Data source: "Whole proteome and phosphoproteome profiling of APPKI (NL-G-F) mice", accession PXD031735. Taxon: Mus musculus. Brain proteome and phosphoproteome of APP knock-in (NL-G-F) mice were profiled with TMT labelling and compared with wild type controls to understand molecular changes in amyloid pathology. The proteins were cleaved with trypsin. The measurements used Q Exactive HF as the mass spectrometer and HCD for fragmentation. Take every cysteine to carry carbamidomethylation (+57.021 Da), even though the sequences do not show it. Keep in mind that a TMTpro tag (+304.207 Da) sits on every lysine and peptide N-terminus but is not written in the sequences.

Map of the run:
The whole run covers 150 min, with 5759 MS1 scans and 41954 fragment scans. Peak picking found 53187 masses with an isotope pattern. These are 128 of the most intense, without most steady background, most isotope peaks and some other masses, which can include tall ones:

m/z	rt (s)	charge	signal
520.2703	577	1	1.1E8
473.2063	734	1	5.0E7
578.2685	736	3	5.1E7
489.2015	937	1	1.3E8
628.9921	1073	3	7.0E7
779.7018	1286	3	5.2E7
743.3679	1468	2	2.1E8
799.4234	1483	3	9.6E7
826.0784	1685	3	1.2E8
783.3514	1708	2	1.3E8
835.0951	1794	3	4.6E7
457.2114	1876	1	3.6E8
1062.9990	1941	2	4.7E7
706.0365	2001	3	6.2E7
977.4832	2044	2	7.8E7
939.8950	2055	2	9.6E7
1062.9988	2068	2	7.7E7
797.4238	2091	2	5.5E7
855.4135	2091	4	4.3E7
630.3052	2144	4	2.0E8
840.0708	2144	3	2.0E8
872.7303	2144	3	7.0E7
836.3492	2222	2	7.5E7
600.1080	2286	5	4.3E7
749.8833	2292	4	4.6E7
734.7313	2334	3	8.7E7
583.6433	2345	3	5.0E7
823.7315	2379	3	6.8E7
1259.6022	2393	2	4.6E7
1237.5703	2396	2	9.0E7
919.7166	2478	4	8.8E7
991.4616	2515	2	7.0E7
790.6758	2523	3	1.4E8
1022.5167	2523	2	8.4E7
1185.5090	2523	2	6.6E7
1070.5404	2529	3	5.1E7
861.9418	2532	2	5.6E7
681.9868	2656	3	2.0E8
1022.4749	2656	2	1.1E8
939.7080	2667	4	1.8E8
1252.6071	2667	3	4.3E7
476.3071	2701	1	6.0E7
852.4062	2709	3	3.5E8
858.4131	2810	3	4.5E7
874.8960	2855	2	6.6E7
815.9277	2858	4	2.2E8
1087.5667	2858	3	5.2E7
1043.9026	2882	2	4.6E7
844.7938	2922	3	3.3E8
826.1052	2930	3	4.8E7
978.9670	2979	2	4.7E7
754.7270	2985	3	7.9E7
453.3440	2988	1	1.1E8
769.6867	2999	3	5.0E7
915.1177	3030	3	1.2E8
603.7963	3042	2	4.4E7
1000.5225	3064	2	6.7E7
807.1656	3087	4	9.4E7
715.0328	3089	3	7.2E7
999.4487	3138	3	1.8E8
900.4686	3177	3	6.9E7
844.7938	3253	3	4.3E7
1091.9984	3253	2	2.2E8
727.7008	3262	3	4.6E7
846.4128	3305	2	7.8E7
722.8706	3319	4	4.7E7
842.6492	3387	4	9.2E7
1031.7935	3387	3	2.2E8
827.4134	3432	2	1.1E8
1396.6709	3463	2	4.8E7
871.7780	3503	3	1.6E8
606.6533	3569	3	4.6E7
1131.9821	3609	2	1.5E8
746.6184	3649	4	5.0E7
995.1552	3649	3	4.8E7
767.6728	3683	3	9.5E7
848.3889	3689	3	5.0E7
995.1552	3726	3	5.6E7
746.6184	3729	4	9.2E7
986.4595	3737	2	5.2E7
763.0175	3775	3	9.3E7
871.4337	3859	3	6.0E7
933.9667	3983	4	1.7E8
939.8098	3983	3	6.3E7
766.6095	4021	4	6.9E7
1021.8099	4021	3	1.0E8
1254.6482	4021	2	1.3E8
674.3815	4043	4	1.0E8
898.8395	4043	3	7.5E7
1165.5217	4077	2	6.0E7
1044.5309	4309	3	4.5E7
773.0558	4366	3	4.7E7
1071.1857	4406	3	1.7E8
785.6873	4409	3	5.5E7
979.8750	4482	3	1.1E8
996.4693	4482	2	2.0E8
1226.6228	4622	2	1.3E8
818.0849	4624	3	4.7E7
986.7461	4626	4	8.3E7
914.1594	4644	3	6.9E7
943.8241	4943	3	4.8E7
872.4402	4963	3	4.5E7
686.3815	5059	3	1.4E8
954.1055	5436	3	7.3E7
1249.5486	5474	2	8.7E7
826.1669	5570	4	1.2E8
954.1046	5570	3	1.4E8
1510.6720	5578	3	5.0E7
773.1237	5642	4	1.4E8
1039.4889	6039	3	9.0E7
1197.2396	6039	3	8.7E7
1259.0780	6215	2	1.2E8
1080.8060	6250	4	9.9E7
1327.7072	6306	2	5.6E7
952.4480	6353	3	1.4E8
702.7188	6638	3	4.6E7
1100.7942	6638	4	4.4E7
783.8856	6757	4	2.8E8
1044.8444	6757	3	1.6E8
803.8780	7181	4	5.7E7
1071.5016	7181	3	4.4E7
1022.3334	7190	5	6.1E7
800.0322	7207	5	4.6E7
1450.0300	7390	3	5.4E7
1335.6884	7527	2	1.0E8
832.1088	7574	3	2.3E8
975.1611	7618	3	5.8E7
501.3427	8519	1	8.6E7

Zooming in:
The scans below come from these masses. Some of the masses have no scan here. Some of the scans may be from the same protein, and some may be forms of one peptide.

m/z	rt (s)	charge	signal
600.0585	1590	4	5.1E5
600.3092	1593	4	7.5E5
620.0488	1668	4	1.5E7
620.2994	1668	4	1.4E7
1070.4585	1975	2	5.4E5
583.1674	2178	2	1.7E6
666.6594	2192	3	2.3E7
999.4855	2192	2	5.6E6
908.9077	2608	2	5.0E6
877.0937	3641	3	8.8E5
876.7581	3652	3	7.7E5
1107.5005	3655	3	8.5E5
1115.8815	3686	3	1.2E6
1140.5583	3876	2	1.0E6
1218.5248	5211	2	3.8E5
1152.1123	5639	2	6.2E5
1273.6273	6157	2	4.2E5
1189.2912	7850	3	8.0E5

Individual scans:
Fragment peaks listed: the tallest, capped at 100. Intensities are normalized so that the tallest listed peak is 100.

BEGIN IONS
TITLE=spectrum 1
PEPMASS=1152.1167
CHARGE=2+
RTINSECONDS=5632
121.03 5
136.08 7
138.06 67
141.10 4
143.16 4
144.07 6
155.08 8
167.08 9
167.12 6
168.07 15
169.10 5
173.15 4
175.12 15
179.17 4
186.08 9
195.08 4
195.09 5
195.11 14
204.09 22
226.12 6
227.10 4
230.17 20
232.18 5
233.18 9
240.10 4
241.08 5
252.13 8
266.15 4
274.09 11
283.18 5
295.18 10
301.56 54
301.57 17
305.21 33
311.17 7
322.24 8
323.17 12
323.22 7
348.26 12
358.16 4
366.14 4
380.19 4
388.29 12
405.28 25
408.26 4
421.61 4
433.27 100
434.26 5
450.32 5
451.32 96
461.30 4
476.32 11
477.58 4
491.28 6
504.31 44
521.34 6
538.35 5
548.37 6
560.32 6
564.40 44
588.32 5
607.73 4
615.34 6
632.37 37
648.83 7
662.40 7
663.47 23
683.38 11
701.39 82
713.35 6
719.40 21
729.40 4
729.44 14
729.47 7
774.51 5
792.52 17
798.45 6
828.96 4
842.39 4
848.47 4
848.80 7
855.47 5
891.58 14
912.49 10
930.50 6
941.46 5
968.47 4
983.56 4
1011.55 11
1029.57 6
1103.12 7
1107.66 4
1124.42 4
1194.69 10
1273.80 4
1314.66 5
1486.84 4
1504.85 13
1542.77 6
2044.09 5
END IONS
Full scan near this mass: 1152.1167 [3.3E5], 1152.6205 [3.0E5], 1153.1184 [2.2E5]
Hits:
- QAQS[Phospho]PGGVSSEVEVLK [80%]
- QAQSPGGVS[Phospho]SEVEVLK [15%]
Annotated peaks, taking the likeliest candidate: 155.08 -> internal PG | 305.21 -> cleaved tag | 311.17 -> internal PGGV | 358.16 -> internal EVE | 405.28 -> a1 | 433.27 -> b1 | 451.32 -> y1 | 476.32 -> a2 | 504.31 -> b2 | 564.40 -> y2 | 615.34 -> b3-NH3 | 632.37 -> b3 | 663.47 -> y3 | 701.39 -> b4-H3PO4 | 774.51 -> y4-H2O | 792.52 -> y4 | 798.45 -> b5-H3PO4 | 855.47 -> b6-H3PO4 | 891.58 -> y5 | 912.49 -> b7-H3PO4 | 1011.55 -> b8-H3PO4 | 1103.12 -> precursor-H3PO4^2+ | 1107.66 -> y7 | 1194.69 -> y8 | 1314.66 -> b11-H3PO4 | 1486.84 -> y12-H2O | 1504.85 -> y12 | 1542.77 -> b13-H3PO4

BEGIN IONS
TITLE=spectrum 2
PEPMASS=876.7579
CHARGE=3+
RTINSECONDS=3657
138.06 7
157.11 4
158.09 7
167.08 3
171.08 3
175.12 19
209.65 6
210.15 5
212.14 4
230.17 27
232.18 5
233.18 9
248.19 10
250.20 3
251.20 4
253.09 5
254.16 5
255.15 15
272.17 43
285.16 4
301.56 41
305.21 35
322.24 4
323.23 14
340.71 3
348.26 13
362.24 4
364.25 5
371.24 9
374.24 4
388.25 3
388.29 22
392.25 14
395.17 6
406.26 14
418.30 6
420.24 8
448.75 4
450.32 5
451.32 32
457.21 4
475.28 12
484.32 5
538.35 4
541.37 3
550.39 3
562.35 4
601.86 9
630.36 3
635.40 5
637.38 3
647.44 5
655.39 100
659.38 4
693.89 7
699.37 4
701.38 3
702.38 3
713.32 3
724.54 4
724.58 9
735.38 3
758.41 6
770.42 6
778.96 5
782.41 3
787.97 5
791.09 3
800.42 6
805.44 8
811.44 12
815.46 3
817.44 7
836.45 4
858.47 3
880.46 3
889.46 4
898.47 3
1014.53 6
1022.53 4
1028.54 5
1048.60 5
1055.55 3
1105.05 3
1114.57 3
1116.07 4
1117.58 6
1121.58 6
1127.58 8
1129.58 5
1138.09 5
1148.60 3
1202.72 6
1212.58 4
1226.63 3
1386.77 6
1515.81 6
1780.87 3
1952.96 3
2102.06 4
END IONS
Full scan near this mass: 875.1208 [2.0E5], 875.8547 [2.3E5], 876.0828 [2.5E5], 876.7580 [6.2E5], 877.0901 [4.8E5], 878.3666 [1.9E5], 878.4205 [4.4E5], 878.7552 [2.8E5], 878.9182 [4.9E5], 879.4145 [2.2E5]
Hits:
- TS[Phospho]QNTVES[Phospho]DKDGNLVPR [95%]
Annotated peaks: 157.11 -> y1-H2O | 158.09 -> y1-NH3 | 175.12 -> y1 | 254.16 -> y2-H2O | 255.15 -> y2-NH3 | 272.17 -> y2 | 285.16 -> internal GNL | 305.21 -> cleaved tag | 371.24 -> y3 | 406.26 -> b1 | 475.28 -> b2-H3PO4 | 484.32 -> y4 | 601.86 -> y8^2+ | 655.39 -> y6 | 659.38 -> y9^2+ | 693.89 -> y10-H3PO4^2+ | 758.41 -> y11-H3PO4^2+ | 770.42 -> y7 | 858.47 -> y13-H3PO4^2+ | 1202.72 -> y8 | 1386.77 -> y10-H3PO4 | 1515.81 -> y11-H3PO4

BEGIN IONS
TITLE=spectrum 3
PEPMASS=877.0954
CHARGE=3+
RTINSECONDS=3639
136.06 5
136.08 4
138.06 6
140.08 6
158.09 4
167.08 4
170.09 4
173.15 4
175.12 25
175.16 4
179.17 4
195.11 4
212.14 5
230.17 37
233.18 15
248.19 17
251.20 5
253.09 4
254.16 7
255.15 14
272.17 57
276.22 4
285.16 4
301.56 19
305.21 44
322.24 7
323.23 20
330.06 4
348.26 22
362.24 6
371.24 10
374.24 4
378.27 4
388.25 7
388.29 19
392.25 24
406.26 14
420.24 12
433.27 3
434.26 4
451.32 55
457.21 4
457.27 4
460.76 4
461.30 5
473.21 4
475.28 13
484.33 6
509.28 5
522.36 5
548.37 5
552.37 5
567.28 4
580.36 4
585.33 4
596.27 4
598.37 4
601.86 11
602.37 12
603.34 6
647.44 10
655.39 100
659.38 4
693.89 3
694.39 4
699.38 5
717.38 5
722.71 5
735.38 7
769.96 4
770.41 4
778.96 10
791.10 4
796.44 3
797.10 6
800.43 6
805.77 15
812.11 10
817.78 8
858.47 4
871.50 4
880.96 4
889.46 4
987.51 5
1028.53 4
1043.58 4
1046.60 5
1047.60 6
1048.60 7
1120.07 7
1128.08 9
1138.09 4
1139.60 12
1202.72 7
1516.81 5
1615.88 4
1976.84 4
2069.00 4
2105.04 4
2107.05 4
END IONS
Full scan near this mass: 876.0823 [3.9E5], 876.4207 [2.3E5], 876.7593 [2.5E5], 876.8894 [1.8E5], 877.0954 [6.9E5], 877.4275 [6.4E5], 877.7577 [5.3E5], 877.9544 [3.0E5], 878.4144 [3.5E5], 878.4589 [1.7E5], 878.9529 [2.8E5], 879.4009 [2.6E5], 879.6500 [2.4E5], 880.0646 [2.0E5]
Hits:
- TS[Phospho]QNTVES[Phospho]DKDGNLVPR isolated at M+1 [80%]
- TS[Phospho]QNT[Phospho]VESDKDGNLVPR isolated at M+1 [15%]
Annotated peaks, taking the likeliest candidate: 158.09 -> y1-NH3 | 175.12 -> y1 | 254.16 -> y2-H2O | 255.15 -> y2-NH3 | 272.17 -> y2 | 285.16 -> internal GNL | 305.21 -> cleaved tag | 371.24 -> y3 | 378.27 -> a1 | 406.26 -> b1 | 475.28 -> b2-H3PO4 | 484.33 -> y4 | 598.37 -> y5 | 601.86 -> y8^2+ | 602.37 -> y8^2+ M+1 | 603.34 -> b3-H3PO4 | 655.39 -> y6 | 659.38 -> y9^2+ | 693.89 -> y10-H3PO4^2+ | 694.39 -> y10-H3PO4^2+ M+1 | 717.38 -> b4-H3PO4 | 770.41 -> y7 | 858.47 -> y13-H3PO4^2+ | 1202.72 -> y8

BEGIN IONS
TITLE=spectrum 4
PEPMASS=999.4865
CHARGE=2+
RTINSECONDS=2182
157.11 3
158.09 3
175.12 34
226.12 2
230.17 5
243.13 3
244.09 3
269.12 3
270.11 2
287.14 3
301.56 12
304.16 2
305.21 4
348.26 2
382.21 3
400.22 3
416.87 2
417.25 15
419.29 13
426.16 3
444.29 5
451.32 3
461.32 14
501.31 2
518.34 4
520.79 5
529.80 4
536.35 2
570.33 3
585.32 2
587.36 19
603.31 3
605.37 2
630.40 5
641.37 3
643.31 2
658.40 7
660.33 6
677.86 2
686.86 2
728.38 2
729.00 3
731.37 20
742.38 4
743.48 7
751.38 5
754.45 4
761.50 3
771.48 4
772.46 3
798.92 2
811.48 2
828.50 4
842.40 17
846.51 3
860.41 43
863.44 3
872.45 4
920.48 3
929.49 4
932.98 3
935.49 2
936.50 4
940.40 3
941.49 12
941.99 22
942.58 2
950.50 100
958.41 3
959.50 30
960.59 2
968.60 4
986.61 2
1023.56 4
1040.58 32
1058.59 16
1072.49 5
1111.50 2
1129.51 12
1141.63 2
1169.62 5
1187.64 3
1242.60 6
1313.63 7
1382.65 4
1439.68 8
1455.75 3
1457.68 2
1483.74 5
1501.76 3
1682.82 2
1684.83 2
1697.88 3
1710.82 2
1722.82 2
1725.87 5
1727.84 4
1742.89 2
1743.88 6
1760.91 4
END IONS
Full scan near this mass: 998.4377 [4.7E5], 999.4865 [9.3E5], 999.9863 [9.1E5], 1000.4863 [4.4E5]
Hits:
- RGS[Phospho]ALGPDEAGGELER [99%]
Annotated peaks: 157.11 -> y1-H2O | 158.09 -> y1-NH3 | 175.12 -> y1 | 243.13 -> internal EL | 244.09 -> internal GGE | 270.11 -> internal GPD | 287.14 -> y2-NH3 | 304.16 -> y2 | 305.21 -> cleaved tag | 400.22 -> y3-NH3 | 417.25 -> y3 | 461.32 -> b1 | 501.31 -> b2-NH3 | 518.34 -> b2 | 520.79 -> b8-H3PO4^2+ | 585.32 -> b9-H3PO4^2+ | 587.36 -> b3-H3PO4 | 603.31 -> y5 | 643.31 -> y6-NH3 | 658.40 -> b4-H3PO4 | 660.33 -> y6 | 677.86 -> b12-H3PO4^2+ | 731.37 -> y7 | 742.38 -> b13-H3PO4^2+ | 771.48 -> b5-H3PO4 | 798.92 -> b14-H3PO4^2+ | 828.50 -> b6-H3PO4 | 842.40 -> y8-H2O | 860.41 -> y8 | 863.44 -> b15-H3PO4^2+ | 950.50 -> precursor-H3PO4^2+ | 958.41 -> y9-NH3 | 1040.58 -> b8-H3PO4 | 1072.49 -> y10 | 1111.50 -> y11-H2O | 1129.51 -> y11 | 1169.62 -> b9-H3PO4 | 1242.60 -> y12 | 1313.63 -> y13 | 1382.65 -> y14-H3PO4 | 1439.68 -> y15-H3PO4 | 1483.74 -> b13-H3PO4 | 1725.87 -> b15-H3PO4

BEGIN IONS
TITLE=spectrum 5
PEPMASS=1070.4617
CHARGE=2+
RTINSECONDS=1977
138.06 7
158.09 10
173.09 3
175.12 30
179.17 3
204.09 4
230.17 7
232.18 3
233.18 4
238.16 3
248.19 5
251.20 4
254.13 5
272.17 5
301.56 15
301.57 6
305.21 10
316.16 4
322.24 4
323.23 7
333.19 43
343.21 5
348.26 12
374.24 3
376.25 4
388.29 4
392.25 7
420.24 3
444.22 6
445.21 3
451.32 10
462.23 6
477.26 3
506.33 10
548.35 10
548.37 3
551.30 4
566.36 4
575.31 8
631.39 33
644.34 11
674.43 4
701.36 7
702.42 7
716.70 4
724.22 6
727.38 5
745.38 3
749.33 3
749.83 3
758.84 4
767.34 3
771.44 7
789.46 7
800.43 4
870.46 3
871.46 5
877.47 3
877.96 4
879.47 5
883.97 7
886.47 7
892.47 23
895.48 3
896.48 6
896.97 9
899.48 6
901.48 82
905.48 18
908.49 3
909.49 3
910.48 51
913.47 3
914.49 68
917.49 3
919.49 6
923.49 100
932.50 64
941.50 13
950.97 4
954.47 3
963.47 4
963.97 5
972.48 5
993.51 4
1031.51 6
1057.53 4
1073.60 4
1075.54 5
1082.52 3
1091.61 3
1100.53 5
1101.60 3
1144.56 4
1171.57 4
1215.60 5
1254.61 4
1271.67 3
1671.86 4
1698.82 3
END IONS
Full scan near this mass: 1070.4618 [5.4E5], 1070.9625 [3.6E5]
Hits:
- SRT[Phospho]AS[Phospho]GSSVTS[Phospho]LEGTR [50%]
- SRT[Phospho]ASGSS[Phospho]VTS[Phospho]LEGTR [10%]
- SRT[Phospho]ASGS[Phospho]SVTS[Phospho]LEGTR [10%]
- SRT[Phospho]AS[Phospho]GSSVT[Phospho]SLEGTR [10%]
- anything else [20%]
Annotated peaks, taking the likeliest candidate: 158.09 -> y1-NH3 | 175.12 -> y1 | 305.21 -> cleaved tag | 316.16 -> y3-NH3 | 333.19 -> y3 | 392.25 -> b1 | 444.22 -> y4-H2O | 445.21 -> y4-NH3 | 462.23 -> y4 | 548.35 -> b2 | 575.31 -> y5 | 631.39 -> b3-H3PO4 | 644.34 -> y6-H3PO4 | 702.42 -> b4-H3PO4 | 745.38 -> y7-H3PO4 | 1075.54 -> y11-H3PO4

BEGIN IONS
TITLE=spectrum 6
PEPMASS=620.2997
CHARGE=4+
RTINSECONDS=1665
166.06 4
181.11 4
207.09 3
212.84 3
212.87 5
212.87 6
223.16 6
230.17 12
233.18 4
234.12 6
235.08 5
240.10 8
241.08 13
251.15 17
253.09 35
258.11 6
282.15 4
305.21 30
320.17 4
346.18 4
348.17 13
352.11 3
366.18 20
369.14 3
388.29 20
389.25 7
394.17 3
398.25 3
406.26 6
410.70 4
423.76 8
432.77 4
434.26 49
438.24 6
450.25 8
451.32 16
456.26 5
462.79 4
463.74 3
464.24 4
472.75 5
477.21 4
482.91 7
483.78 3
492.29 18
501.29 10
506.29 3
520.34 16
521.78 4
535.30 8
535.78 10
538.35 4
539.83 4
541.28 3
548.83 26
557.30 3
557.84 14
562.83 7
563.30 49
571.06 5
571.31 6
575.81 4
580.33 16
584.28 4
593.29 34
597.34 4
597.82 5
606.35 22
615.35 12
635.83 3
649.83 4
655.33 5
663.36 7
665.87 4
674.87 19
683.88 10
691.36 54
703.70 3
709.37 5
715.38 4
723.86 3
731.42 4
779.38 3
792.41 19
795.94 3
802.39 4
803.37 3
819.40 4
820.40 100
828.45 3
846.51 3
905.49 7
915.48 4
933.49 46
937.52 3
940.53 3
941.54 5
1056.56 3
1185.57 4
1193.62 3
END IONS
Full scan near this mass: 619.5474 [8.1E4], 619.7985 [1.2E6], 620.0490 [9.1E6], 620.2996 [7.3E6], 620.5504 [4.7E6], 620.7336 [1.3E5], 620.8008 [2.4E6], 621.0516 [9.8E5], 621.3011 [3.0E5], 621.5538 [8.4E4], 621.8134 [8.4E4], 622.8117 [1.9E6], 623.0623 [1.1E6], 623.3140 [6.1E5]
Hits:
- EEQELHDIHS[Phospho]TRS[Phospho]K isolated at M+1 [50%]
- EEQELHDIHS[Phospho]T[Phospho]RSK isolated at M+1 [45%]
Annotated peaks, taking the likeliest candidate: 223.16 -> internal LH-CO | 240.10 -> internal EQ-H2O | 251.15 -> internal LH | 253.09 -> internal HD | 258.11 -> internal EQ | 305.21 -> cleaved tag | 366.18 -> internal LHD | 389.25 -> y4-H3PO4^2+ | 406.26 -> a1 | 434.26 -> b1 | 438.24 -> y4^2+ | 451.32 -> y1 | 472.75 -> y5-H3PO4^2+ | 520.34 -> y2-H3PO4 | 535.30 -> a2 | 535.78 -> b6^2+ | 541.28 -> y6-H3PO4^2+ | 563.30 -> b2 | 584.28 -> b7-H2O^2+ | 593.29 -> b7^2+ | 597.82 -> y7-H3PO4^2+ | 649.83 -> b8^2+ | 655.33 -> y8-H3PO4^2+ | 663.36 -> a3 | 691.36 -> b3 | 723.86 -> y9-H3PO4^2+ | 792.41 -> a4 | 802.39 -> b4-H2O | 803.37 -> b4-NH3 | 820.40 -> b4 | 905.49 -> a5 | 915.48 -> b5-H2O | 933.49 -> b5 | 1185.57 -> b7

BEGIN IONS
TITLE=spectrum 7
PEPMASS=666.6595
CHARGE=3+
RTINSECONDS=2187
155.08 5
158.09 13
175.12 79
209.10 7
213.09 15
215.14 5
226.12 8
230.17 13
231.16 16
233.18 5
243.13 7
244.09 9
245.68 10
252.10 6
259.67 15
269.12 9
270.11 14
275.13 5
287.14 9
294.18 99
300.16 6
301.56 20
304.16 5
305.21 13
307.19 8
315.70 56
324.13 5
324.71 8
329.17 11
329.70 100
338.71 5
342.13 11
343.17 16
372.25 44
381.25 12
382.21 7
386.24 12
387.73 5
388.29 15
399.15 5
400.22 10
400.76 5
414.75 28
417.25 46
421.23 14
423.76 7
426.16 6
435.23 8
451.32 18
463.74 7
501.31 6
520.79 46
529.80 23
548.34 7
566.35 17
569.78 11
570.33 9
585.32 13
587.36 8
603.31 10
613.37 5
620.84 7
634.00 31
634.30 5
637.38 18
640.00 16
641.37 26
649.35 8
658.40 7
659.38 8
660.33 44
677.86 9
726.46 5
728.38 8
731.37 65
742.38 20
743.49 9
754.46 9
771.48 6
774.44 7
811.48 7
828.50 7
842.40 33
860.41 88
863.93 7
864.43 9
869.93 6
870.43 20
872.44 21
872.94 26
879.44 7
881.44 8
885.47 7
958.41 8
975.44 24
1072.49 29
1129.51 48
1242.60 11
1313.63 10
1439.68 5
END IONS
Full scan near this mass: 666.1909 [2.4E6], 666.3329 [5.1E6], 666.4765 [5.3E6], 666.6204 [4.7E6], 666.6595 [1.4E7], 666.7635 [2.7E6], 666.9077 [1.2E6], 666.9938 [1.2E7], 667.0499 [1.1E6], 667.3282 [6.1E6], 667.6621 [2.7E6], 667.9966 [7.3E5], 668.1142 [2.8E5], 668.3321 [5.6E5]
Same neutral mass as scan 4, in a different charge state and at about the same time. The peaks in common include that scan's y5, y6, y7, y8, y10, y11, y12 and y13.
Hits:
- RGS[Phospho]ALGPDEAGGELER [99%]
Annotated peaks: 155.08 -> internal GP | 158.09 -> y1-NH3 | 175.12 -> y1 | 213.09 -> internal PD | 215.14 -> internal EL-CO | 231.16 -> b1^2+ | 243.13 -> internal EL | 244.09 -> internal GGE | 259.67 -> b2^2+ | 270.11 -> internal GPD | 287.14 -> y2-NH3 | 294.18 -> b3-H3PO4^2+ | 300.16 -> internal GEL | 304.16 -> y2 | 305.21 -> cleaved tag | 329.70 -> b4-H3PO4^2+ | 342.13 -> internal PDE | 343.17 -> b3^2+ | 386.24 -> b5-H3PO4^2+ | 399.15 -> internal GPDE | 400.22 -> y3-NH3 | 414.75 -> b6-H3PO4^2+ | 417.25 -> y3 | 435.23 -> b5^2+ | 463.74 -> b6^2+ | 501.31 -> b2-NH3 | 520.79 -> b8-H3PO4^2+ | 569.78 -> b8^2+ | 585.32 -> b9-H3PO4^2+ | 587.36 -> b3-H3PO4 | 603.31 -> y5 | 620.84 -> b10-H3PO4^2+ | 634.00 -> precursor-H3PO4^3+ | 634.30 -> b9^2+ | 649.35 -> b11-H3PO4^2+ | 658.40 -> b4-H3PO4 | 660.33 -> y6 | 677.86 -> b12-H3PO4^2+ | 731.37 -> y7 | 742.38 -> b13-H3PO4^2+ | 771.48 -> b5-H3PO4 | 828.50 -> b6-H3PO4 | 842.40 -> y8-H2O | 860.41 -> y8 | 958.41 -> y9-NH3 | 975.44 -> y9 | 1072.49 -> y10 | 1129.51 -> y11 | 1242.60 -> y12 | 1313.63 -> y13 | 1439.68 -> y15-H3PO4

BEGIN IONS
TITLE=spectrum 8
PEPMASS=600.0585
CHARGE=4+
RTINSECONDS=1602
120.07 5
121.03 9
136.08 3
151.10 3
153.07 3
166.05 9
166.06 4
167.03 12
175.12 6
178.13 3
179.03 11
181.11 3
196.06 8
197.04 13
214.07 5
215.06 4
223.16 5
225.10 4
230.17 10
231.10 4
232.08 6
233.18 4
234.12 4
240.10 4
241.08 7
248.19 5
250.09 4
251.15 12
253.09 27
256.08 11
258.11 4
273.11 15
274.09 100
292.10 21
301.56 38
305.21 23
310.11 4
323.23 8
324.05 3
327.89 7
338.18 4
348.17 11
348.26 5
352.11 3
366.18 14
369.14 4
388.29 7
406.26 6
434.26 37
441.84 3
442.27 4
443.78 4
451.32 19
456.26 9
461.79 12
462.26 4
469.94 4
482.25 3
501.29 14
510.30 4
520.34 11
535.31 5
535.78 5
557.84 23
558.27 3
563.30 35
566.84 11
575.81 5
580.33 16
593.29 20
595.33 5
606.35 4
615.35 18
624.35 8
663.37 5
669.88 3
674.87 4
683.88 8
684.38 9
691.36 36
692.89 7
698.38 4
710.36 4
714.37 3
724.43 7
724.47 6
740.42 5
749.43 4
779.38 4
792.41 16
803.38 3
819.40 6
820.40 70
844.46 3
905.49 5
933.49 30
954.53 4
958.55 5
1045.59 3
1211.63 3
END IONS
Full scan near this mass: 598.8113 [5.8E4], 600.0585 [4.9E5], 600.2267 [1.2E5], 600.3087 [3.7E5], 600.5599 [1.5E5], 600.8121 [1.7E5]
Hits:
- EEQELHDIHSTRS[Phospho]K [65%]
- EEQELHDIHS[Phospho]TRSK [25%]
- EEQELHDIHST[Phospho]RSK [10%]
Annotated peaks, taking the likeliest candidate: 305.21 -> cleaved tag | 338.18 -> internal IHS | 366.18 -> internal LHD | 406.26 -> a1 | 434.26 -> b1 | 451.32 -> y1 | 482.25 -> internal HSTR | 501.29 -> y6-H3PO4^2+ | 520.34 -> y2-H3PO4 | 535.31 -> a2 | 535.78 -> b6^2+ | 557.84 -> y7-H3PO4^2+ | 563.30 -> b2 | 593.29 -> b7^2+ | 615.35 -> y8-H3PO4^2+ | 663.37 -> a3 | 683.88 -> y9-H3PO4^2+ | 684.38 -> y9-H3PO4^2+ M+1 | 691.36 -> b3 | 740.42 -> y10-H3PO4^2+ | 792.41 -> a4 | 803.38 -> b4-NH3 | 820.40 -> b4 | 905.49 -> a5 | 933.49 -> b5

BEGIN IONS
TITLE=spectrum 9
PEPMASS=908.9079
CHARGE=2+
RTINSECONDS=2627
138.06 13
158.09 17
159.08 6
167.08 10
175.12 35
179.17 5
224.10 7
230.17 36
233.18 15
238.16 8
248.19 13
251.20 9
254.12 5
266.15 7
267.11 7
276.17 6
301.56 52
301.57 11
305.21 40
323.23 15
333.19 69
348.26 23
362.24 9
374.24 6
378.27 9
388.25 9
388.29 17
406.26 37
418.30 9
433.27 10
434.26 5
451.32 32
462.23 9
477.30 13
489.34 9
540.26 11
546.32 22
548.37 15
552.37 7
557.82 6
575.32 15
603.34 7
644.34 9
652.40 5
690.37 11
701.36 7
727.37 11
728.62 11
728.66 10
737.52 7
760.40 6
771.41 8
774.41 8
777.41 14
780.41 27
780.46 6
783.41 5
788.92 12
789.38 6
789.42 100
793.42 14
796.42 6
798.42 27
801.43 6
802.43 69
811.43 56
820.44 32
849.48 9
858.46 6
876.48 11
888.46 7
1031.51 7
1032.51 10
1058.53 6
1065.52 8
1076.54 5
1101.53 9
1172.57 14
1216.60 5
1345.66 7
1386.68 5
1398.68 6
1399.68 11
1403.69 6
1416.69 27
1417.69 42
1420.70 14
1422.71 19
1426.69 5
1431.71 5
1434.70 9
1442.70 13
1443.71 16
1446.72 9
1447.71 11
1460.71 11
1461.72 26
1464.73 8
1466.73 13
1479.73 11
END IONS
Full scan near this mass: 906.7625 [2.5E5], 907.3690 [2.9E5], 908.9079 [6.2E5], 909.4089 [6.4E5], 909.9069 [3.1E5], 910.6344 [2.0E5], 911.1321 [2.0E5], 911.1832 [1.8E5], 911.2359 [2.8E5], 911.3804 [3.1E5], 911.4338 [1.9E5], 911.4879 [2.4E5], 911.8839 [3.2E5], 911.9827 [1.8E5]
Hits:
- TAS[Phospho]GSSVTS[Phospho]LEGTR [65%]
- TASGS[Phospho]SVTS[Phospho]LEGTR [20%]
- TASGSS[Phospho]VTS[Phospho]LEGTR [10%]
Annotated peaks, taking the likeliest candidate: 158.09 -> y1-NH3 | 175.12 -> y1 | 276.17 -> y2 | 305.21 -> cleaved tag | 333.19 -> y3 | 378.27 -> a1 | 406.26 -> b1 | 462.23 -> y4 | 477.30 -> b2 | 546.32 -> b3-H3PO4 | 575.32 -> y5 | 603.34 -> b4-H3PO4 | 644.34 -> y6-H3PO4 | 690.37 -> b5-H3PO4 | 777.41 -> b6-H3PO4 | 876.48 -> b7-H3PO4

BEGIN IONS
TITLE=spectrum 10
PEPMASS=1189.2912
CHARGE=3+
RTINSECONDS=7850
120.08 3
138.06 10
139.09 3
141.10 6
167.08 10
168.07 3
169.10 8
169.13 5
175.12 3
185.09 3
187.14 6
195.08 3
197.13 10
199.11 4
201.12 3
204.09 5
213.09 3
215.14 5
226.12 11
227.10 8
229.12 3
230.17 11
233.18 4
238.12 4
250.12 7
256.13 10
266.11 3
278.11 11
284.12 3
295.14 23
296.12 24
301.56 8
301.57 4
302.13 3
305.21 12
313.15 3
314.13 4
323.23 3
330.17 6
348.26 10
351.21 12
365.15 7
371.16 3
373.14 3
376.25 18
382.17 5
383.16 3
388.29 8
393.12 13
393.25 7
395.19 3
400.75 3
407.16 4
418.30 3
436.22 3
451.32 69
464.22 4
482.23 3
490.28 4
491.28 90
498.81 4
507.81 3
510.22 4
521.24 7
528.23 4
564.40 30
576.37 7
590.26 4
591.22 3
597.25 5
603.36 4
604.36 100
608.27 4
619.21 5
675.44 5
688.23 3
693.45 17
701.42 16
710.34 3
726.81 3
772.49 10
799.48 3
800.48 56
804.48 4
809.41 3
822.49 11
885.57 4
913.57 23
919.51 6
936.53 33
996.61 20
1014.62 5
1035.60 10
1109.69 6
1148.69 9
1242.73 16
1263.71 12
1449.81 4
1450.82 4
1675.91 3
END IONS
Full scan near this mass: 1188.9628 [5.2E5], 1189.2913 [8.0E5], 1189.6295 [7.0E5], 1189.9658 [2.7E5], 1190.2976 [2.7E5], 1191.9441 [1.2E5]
Hits:
- ADLPVITIDPAS[Phospho]PQSPESVDLVNEELK isolated at M+1 [60%]
- ADLPVITIDPASPQS[Phospho]PESVDLVNEELK isolated at M+1 [35%]
Annotated peaks, taking the likeliest candidate: 141.10 -> internal PA-CO | 167.08 -> internal SP-H2O | 169.10 -> internal PA | 169.13 -> internal PV-CO | 185.09 -> internal SP | 187.14 -> internal IT-CO | 197.13 -> internal PV | 199.11 -> internal PE-CO | 201.12 -> internal DL-CO | 213.09 -> internal DP | 215.14 -> internal IT | 226.12 -> internal PQ | 227.10 -> internal PE | 229.12 -> internal DL | 284.12 -> internal DPA | 295.14 -> internal PQS-H2O | 296.12 -> internal SPE-H2O | 302.13 -> internal SVD | 305.21 -> cleaved tag | 313.15 -> internal PQS | 314.13 -> internal SPE | 330.17 -> internal TID | 348.26 -> a1 | 373.14 -> internal NEE | 376.25 -> b1 | 393.12 -> internal S[Phospho]PQ | 451.32 -> y1 | 491.28 -> b2 | 528.23 -> internal PESVD | 564.40 -> y2 | 576.37 -> a3 | 604.36 -> b3 | 675.44 -> y3-H2O | 693.45 -> y3 | 701.42 -> b4 | 772.49 -> a5 | 800.48 -> b5 | 804.48 -> y4-H2O | 822.49 -> y4 | 885.57 -> a6 | 913.57 -> b6 | 919.51 -> y5-NH3 | 936.53 -> y5 | 996.61 -> b7-H2O | 1014.62 -> b7 | 1035.60 -> y6 | 1109.69 -> b8-H2O | 1148.69 -> y7 | 1242.73 -> b9 | 1263.71 -> y8 | 1449.81 -> y10 | 1450.82 -> y10 M+1 | 1675.91 -> y12

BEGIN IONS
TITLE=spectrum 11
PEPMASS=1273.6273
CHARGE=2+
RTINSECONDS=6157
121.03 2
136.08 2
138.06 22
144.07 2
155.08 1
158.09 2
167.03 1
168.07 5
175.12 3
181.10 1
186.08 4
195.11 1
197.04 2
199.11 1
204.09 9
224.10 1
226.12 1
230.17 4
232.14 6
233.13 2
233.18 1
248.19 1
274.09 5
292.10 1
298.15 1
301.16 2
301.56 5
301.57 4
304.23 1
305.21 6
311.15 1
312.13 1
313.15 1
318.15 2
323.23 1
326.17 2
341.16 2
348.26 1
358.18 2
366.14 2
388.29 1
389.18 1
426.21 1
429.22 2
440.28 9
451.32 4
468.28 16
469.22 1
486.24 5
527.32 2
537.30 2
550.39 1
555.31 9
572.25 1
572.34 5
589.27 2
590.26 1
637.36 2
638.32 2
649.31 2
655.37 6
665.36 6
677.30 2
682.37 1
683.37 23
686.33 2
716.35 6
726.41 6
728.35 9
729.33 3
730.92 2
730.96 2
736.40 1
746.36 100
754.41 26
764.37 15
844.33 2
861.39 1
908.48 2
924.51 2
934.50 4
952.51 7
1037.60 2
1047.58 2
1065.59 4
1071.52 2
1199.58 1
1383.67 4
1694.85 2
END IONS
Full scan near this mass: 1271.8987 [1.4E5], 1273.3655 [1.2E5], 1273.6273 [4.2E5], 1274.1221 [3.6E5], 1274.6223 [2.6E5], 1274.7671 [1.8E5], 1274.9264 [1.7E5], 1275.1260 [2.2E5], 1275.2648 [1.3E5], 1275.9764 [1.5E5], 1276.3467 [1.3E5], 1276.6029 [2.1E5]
Hits:
- YSQAPTLPSGAPLDPYGAGS[Phospho]GR [90%]
Annotated peaks: 136.08 -> imm Y | 158.09 -> y1-NH3 | 175.12 -> y1 | 181.10 -> internal PT-H2O | 199.11 -> internal PT | 226.12 -> internal GAP | 232.14 -> y2 | 301.16 -> y3-H3PO4 | 305.21 -> cleaved tag | 313.15 -> internal PSGA | 318.15 -> internal PYG | 326.17 -> internal PLD | 358.18 -> y4-H3PO4 | 389.18 -> internal PYGA | 429.22 -> y5-H3PO4 | 440.28 -> a1 | 468.28 -> b1 | 486.24 -> y6-H3PO4 | 527.32 -> a2 | 537.30 -> b2-H2O | 555.31 -> b2 | 649.31 -> y7-H3PO4 | 655.37 -> a3 | 665.36 -> b3-H2O | 683.37 -> b3 | 726.41 -> a4 | 736.40 -> b4-H2O | 746.36 -> y8-H3PO4 | 754.41 -> b4 | 844.33 -> y8 | 861.39 -> y9-H3PO4 | 924.51 -> a6 | 934.50 -> b6-H2O | 952.51 -> b6 | 1037.60 -> a7 | 1047.58 -> b7-H2O | 1065.59 -> b7 | 1071.52 -> y11-H3PO4 | 1199.58 -> y13-H3PO4 | 1383.67 -> y15-H3PO4 | 1694.85 -> y18-H3PO4

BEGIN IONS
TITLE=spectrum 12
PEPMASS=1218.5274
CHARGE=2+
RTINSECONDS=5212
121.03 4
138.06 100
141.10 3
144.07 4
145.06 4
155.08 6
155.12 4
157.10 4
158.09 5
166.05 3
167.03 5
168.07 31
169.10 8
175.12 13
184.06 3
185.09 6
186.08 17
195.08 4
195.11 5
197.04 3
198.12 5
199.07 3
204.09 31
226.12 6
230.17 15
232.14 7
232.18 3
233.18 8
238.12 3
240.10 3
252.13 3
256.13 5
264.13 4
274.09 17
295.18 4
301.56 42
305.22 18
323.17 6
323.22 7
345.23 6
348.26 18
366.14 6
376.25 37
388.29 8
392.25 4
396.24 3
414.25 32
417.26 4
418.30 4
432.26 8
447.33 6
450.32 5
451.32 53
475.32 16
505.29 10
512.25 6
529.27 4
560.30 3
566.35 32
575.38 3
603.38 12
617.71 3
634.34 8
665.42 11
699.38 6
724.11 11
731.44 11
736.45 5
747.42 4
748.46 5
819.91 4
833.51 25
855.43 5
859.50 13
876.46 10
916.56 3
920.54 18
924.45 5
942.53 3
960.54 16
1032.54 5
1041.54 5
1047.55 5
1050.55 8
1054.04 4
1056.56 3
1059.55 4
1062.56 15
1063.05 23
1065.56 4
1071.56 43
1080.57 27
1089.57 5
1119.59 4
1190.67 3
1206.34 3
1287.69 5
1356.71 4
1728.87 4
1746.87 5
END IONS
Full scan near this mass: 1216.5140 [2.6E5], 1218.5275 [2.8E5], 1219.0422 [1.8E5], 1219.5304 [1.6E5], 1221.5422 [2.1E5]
Hits:
- AEELESRVS[Phospho]SS[Phospho]GLDS[Phospho]LGR [50%]
- AEELESRVS[Phospho]S[Phospho]SGLDS[Phospho]LGR [25%]
- AEELESRVSS[Phospho]S[Phospho]GLDS[Phospho]LGR [15%]
Annotated peaks, taking the likeliest candidate: 158.09 -> y1-NH3 | 175.12 -> y1 | 232.14 -> y2 | 305.22 -> cleaved tag | 345.23 -> y3 | 348.26 -> a1 | 376.25 -> b1 | 414.25 -> y4-H3PO4 | 505.29 -> b2 | 529.27 -> y5-H3PO4 | 634.34 -> b3 | 699.38 -> y7-H3PO4 | 747.42 -> b4 | 876.46 -> b5 | 1119.59 -> b7 | 1287.69 -> b9-H3PO4

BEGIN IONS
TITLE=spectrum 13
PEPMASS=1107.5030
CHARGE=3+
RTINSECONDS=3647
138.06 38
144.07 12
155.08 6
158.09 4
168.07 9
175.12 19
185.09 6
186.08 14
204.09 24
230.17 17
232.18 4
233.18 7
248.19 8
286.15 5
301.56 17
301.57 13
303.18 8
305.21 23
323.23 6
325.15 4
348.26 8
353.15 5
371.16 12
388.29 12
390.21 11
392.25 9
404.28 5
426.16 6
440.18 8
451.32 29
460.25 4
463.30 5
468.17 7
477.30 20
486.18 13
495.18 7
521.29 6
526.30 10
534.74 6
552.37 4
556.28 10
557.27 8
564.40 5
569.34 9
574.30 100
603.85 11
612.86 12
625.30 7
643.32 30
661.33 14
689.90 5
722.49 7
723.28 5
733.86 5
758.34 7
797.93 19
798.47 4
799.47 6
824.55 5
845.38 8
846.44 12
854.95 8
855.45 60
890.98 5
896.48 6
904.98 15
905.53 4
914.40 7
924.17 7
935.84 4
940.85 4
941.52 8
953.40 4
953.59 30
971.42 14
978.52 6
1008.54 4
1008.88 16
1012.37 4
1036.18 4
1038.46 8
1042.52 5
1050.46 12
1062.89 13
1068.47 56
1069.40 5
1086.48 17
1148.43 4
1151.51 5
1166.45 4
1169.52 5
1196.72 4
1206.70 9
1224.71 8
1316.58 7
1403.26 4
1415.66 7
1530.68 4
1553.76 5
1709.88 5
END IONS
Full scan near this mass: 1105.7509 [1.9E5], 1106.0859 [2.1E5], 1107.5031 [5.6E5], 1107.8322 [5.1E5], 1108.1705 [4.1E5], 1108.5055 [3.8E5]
Hits:
- SKEPSSPGTDDVFT[Phospho]PGSSDS[Phospho]PSSQR [55%]
- SKEPSSPGTDDVFTPGS[Phospho]SDS[Phospho]PSSQR [35%]
Annotated peaks, taking the likeliest candidate: 155.08 -> internal PG | 158.09 -> y1-NH3 | 175.12 -> y1 | 185.09 -> internal PS | 286.15 -> y2-NH3 | 303.18 -> y2 | 305.21 -> cleaved tag | 371.16 -> internal PGTD | 390.21 -> y3 | 392.25 -> b1 | 477.30 -> b3^2+ | 486.18 -> internal PGTDD | 556.28 -> y5-H2O | 557.27 -> y5-NH3 | 569.34 -> b5^2+ | 574.30 -> y5 | 603.85 -> b6-H2O^2+ | 612.86 -> b6^2+ | 643.32 -> y6-H3PO4 | 689.90 -> b8^2+ | 723.28 -> y6-H2O | 758.34 -> y7-H3PO4 | 797.93 -> b10^2+ | 824.55 -> b2 | 845.38 -> y8-H3PO4 | 846.44 -> b11-H2O^2+ | 855.45 -> b11^2+ | 904.98 -> b12^2+ | 953.59 -> b3 | 978.52 -> b13^2+ | 1012.37 -> y9-H2O | 1069.40 -> y10-H2O | 1086.48 -> y11-H3PO4 | 1166.45 -> y11-H2O | 1196.72 -> a6 | 1206.70 -> b6-H2O | 1224.71 -> b6 | 1709.88 -> b11

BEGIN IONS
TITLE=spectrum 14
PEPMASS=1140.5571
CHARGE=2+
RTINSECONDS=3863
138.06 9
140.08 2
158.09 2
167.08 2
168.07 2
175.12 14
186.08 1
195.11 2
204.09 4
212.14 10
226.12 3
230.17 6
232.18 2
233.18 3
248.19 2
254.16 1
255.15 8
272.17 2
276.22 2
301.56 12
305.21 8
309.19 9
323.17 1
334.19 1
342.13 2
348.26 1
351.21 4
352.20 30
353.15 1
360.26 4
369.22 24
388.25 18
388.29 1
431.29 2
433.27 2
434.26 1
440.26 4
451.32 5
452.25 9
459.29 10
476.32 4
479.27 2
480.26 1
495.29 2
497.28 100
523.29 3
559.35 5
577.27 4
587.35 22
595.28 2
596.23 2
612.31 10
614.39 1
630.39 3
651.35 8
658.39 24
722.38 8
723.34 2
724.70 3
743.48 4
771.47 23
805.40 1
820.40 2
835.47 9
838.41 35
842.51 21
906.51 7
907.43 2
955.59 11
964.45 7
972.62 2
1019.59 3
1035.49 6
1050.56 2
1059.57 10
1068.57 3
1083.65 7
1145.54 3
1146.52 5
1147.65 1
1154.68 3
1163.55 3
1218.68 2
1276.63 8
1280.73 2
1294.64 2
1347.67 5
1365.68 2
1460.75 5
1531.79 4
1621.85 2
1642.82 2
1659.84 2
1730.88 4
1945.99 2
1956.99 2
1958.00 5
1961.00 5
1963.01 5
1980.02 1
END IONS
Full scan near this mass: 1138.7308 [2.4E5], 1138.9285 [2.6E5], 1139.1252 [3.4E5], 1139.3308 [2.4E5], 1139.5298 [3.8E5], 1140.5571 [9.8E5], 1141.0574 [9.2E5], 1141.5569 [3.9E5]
Hits:
- M[Oxidation]AQALALQAGS[Phospho]PEDGAPPR [99%]
Annotated peaks: 158.09 -> y1-NH3 | 175.12 -> y1 | 195.11 -> internal PP | 226.12 -> internal GAP | 254.16 -> y2-H2O | 255.15 -> y2-NH3 | 272.17 -> y2 | 305.21 -> cleaved tag | 323.17 -> internal GAPP | 342.13 -> internal PED | 351.21 -> y3-H2O | 352.20 -> y3-NH3 | 369.22 -> y3 | 440.26 -> y4 | 452.25 -> b1 | 459.29 -> b2-CH4SO | 480.26 -> y5-NH3 | 495.29 -> a2 | 497.28 -> y5 | 523.29 -> b2 | 587.35 -> b3-CH4SO | 595.28 -> y6-NH3 | 612.31 -> y6 | 651.35 -> b3 | 658.39 -> b4-CH4SO | 722.38 -> b4 | 723.34 -> y7-H2O | 771.47 -> b5-CH4SO | 820.40 -> y8-H2O | 835.47 -> b5 | 838.41 -> y8 | 842.51 -> b6-CH4SO | 906.51 -> b6 | 907.43 -> y9-H3PO4 | 955.59 -> b7-CH4SO | 964.45 -> y10-H3PO4 | 1019.59 -> b7 | 1035.49 -> y11-H3PO4 | 1083.65 -> b8-CH4SO | 1147.65 -> b8 | 1154.68 -> b9-CH4SO | 1163.55 -> y12-H3PO4 | 1218.68 -> b9 | 1276.63 -> y13-H3PO4 | 1347.67 -> y14-H3PO4 | 1460.75 -> y15-H3PO4 | 1531.79 -> y16-H3PO4 | 1659.84 -> y17-H3PO4 | 1730.88 -> y18-H3PO4

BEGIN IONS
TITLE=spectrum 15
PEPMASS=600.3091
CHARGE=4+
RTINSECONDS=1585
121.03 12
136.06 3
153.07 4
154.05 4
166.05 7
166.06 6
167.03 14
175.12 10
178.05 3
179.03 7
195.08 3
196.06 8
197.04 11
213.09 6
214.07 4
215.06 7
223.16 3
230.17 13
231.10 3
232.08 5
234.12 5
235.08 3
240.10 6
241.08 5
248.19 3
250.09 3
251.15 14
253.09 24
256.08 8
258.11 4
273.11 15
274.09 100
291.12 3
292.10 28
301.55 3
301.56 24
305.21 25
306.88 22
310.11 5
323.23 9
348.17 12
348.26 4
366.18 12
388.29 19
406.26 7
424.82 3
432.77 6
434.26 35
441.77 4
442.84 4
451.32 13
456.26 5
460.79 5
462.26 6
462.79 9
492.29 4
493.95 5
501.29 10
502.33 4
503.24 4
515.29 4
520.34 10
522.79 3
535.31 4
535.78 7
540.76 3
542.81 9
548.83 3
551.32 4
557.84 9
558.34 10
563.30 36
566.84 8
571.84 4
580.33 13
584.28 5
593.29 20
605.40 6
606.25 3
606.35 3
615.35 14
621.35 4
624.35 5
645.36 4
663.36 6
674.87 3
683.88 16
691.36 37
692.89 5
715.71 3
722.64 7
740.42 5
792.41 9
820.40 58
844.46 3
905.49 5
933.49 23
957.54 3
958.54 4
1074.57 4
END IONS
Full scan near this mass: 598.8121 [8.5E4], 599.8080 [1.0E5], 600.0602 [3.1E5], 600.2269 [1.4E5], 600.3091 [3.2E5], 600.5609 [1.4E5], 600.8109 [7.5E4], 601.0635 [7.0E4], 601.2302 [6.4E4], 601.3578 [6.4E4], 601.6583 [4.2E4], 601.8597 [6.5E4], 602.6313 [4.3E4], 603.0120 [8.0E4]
Hits:
- EEQELHDIHSTRS[Phospho]K isolated at M+1 [70%]
- EEQELHDIHS[Phospho]TRSK isolated at M+1 [15%]
- EEQELHDIHST[Phospho]RSK isolated at M+1 [10%]
Annotated peaks, taking the likeliest candidate: 305.21 -> cleaved tag | 366.18 -> internal LHD | 406.26 -> a1 | 432.77 -> y5-H3PO4^2+ | 434.26 -> b1 | 451.32 -> y1 | 501.29 -> y6-H3PO4^2+ | 503.24 -> internal HDIH | 520.34 -> y2-H3PO4 | 535.31 -> a2 | 535.78 -> b6^2+ | 557.84 -> y7-H3PO4^2+ | 558.34 -> y7-H3PO4^2+ M+1 | 563.30 -> b2 | 584.28 -> b7-H2O^2+ | 593.29 -> b7^2+ | 615.35 -> y8-H3PO4^2+ | 663.36 -> a3 | 683.88 -> y9-H3PO4^2+ | 691.36 -> b3 | 740.42 -> y10-H3PO4^2+ | 792.41 -> a4 | 820.40 -> b4 | 905.49 -> a5 | 933.49 -> b5

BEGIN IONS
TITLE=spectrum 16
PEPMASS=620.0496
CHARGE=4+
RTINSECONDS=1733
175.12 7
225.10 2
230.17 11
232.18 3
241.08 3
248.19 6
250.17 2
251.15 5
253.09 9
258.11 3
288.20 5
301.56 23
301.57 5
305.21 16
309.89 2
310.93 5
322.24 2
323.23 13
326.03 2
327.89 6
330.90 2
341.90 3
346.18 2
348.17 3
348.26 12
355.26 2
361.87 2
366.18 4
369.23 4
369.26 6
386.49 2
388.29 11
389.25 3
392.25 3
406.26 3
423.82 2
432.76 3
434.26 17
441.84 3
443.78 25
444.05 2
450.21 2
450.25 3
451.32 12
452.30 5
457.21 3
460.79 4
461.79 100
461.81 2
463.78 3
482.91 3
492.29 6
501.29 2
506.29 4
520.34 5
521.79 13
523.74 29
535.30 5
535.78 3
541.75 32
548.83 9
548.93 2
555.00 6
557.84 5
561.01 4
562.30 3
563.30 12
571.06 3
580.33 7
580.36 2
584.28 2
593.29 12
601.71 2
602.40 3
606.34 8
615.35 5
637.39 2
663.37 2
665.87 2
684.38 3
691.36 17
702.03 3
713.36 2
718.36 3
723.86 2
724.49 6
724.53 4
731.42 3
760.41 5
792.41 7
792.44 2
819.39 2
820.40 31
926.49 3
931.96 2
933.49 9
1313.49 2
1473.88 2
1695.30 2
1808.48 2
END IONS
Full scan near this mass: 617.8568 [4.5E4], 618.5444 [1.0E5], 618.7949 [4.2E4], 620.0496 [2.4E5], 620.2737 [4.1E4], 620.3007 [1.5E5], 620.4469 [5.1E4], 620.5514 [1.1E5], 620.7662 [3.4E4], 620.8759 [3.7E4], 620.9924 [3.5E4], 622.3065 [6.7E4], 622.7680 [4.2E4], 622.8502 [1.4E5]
Hits:
- EEQELHDIHS[Phospho]TRS[Phospho]K [75%]
- EEQELHDIHS[Phospho]T[Phospho]RSK [15%]
- EEQELHDIHST[Phospho]RS[Phospho]K [10%]
Annotated peaks, taking the likeliest candidate: 305.21 -> cleaved tag | 366.18 -> internal LHD | 389.25 -> y4-H3PO4^2+ | 406.26 -> a1 | 434.26 -> b1 | 451.32 -> y1 | 520.34 -> y2-H3PO4 | 535.30 -> a2 | 535.78 -> b6^2+ | 563.30 -> b2 | 584.28 -> b7-H2O^2+ | 593.29 -> b7^2+ | 663.37 -> a3 | 691.36 -> b3 | 718.36 -> b9^2+ | 723.86 -> y9-H3PO4^2+ | 792.41 -> a4 | 820.40 -> b4 | 933.49 -> b5

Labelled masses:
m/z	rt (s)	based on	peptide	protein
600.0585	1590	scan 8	EEQELHDIHSTRS[Phospho]K (site uncertain)	Gpm6a
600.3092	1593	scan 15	EEQELHDIHSTRS[Phospho]K isolated at M+1 (site uncertain)	Gpm6a
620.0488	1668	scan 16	EEQELHDIHS[Phospho]TRS[Phospho]K (site uncertain)	Gpm6a
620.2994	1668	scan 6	EEQELHDIHS[Phospho]TRS[Phospho]K isolated at M+1 (site uncertain)	Gpm6a
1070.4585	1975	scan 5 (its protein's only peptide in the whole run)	SRT[Phospho]AS[Phospho]GSSVTS[Phospho]LEGTR (uncertain)	Ndrg1, if the peptide is right (rests on one peptide)
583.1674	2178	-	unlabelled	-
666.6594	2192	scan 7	RGS[Phospho]ALGPDEAGGELER	Ppfia3
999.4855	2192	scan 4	RGS[Phospho]ALGPDEAGGELER	Ppfia3
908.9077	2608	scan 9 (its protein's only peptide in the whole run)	TAS[Phospho]GSSVTS[Phospho]LEGTR (site uncertain)	Ndrg1 (rests on one peptide)
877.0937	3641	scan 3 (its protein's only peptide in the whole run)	TS[Phospho]QNTVES[Phospho]DKDGNLVPR isolated at M+1 (site uncertain)	Kalrn (or a close relative) (rests on one peptide)
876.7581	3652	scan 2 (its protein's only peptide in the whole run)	TS[Phospho]QNTVES[Phospho]DKDGNLVPR	Kalrn (or a close relative) (rests on one peptide)
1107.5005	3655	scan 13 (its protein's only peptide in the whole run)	SKEPSSPGTDDVFT[Phospho]PGSSDS[Phospho]PSSQR (site uncertain)	Slc9a1 (rests on one peptide)
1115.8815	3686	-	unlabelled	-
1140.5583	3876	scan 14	M[Oxidation]AQALALQAGS[Phospho]PEDGAPPR	Ppfia3
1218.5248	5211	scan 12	AEELESRVS[Phospho]SS[Phospho]GLDS[Phospho]LGR (site uncertain)	Ppfia3
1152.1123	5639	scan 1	QAQS[Phospho]PGGVSSEVEVLK (site uncertain)	Ppfia3
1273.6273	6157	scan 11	YSQAPTLPSGAPLDPYGAGS[Phospho]GR	Ppfia3
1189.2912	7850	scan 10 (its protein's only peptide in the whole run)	ADLPVITIDPAS[Phospho]PQSPESVDLVNEELK isolated at M+1 (site uncertain)	Slc9a1 (rests on one peptide)

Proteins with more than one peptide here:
- Scans 1, 4, 7, 11, 12 and 14: 5 peptides of Liprin-alpha-3 (Ppfia3, P60469). These scans cover residues 15-30, 139-154, 518-539, 631-648 and 727-745 of its 1194 residues.
- Scans 10 and 13: 2 peptides of Sodium/hydrogen exchanger 1 (Slc9a1, Q61165). These scans cover residues 716-742 and 771-795 of its 820 residues.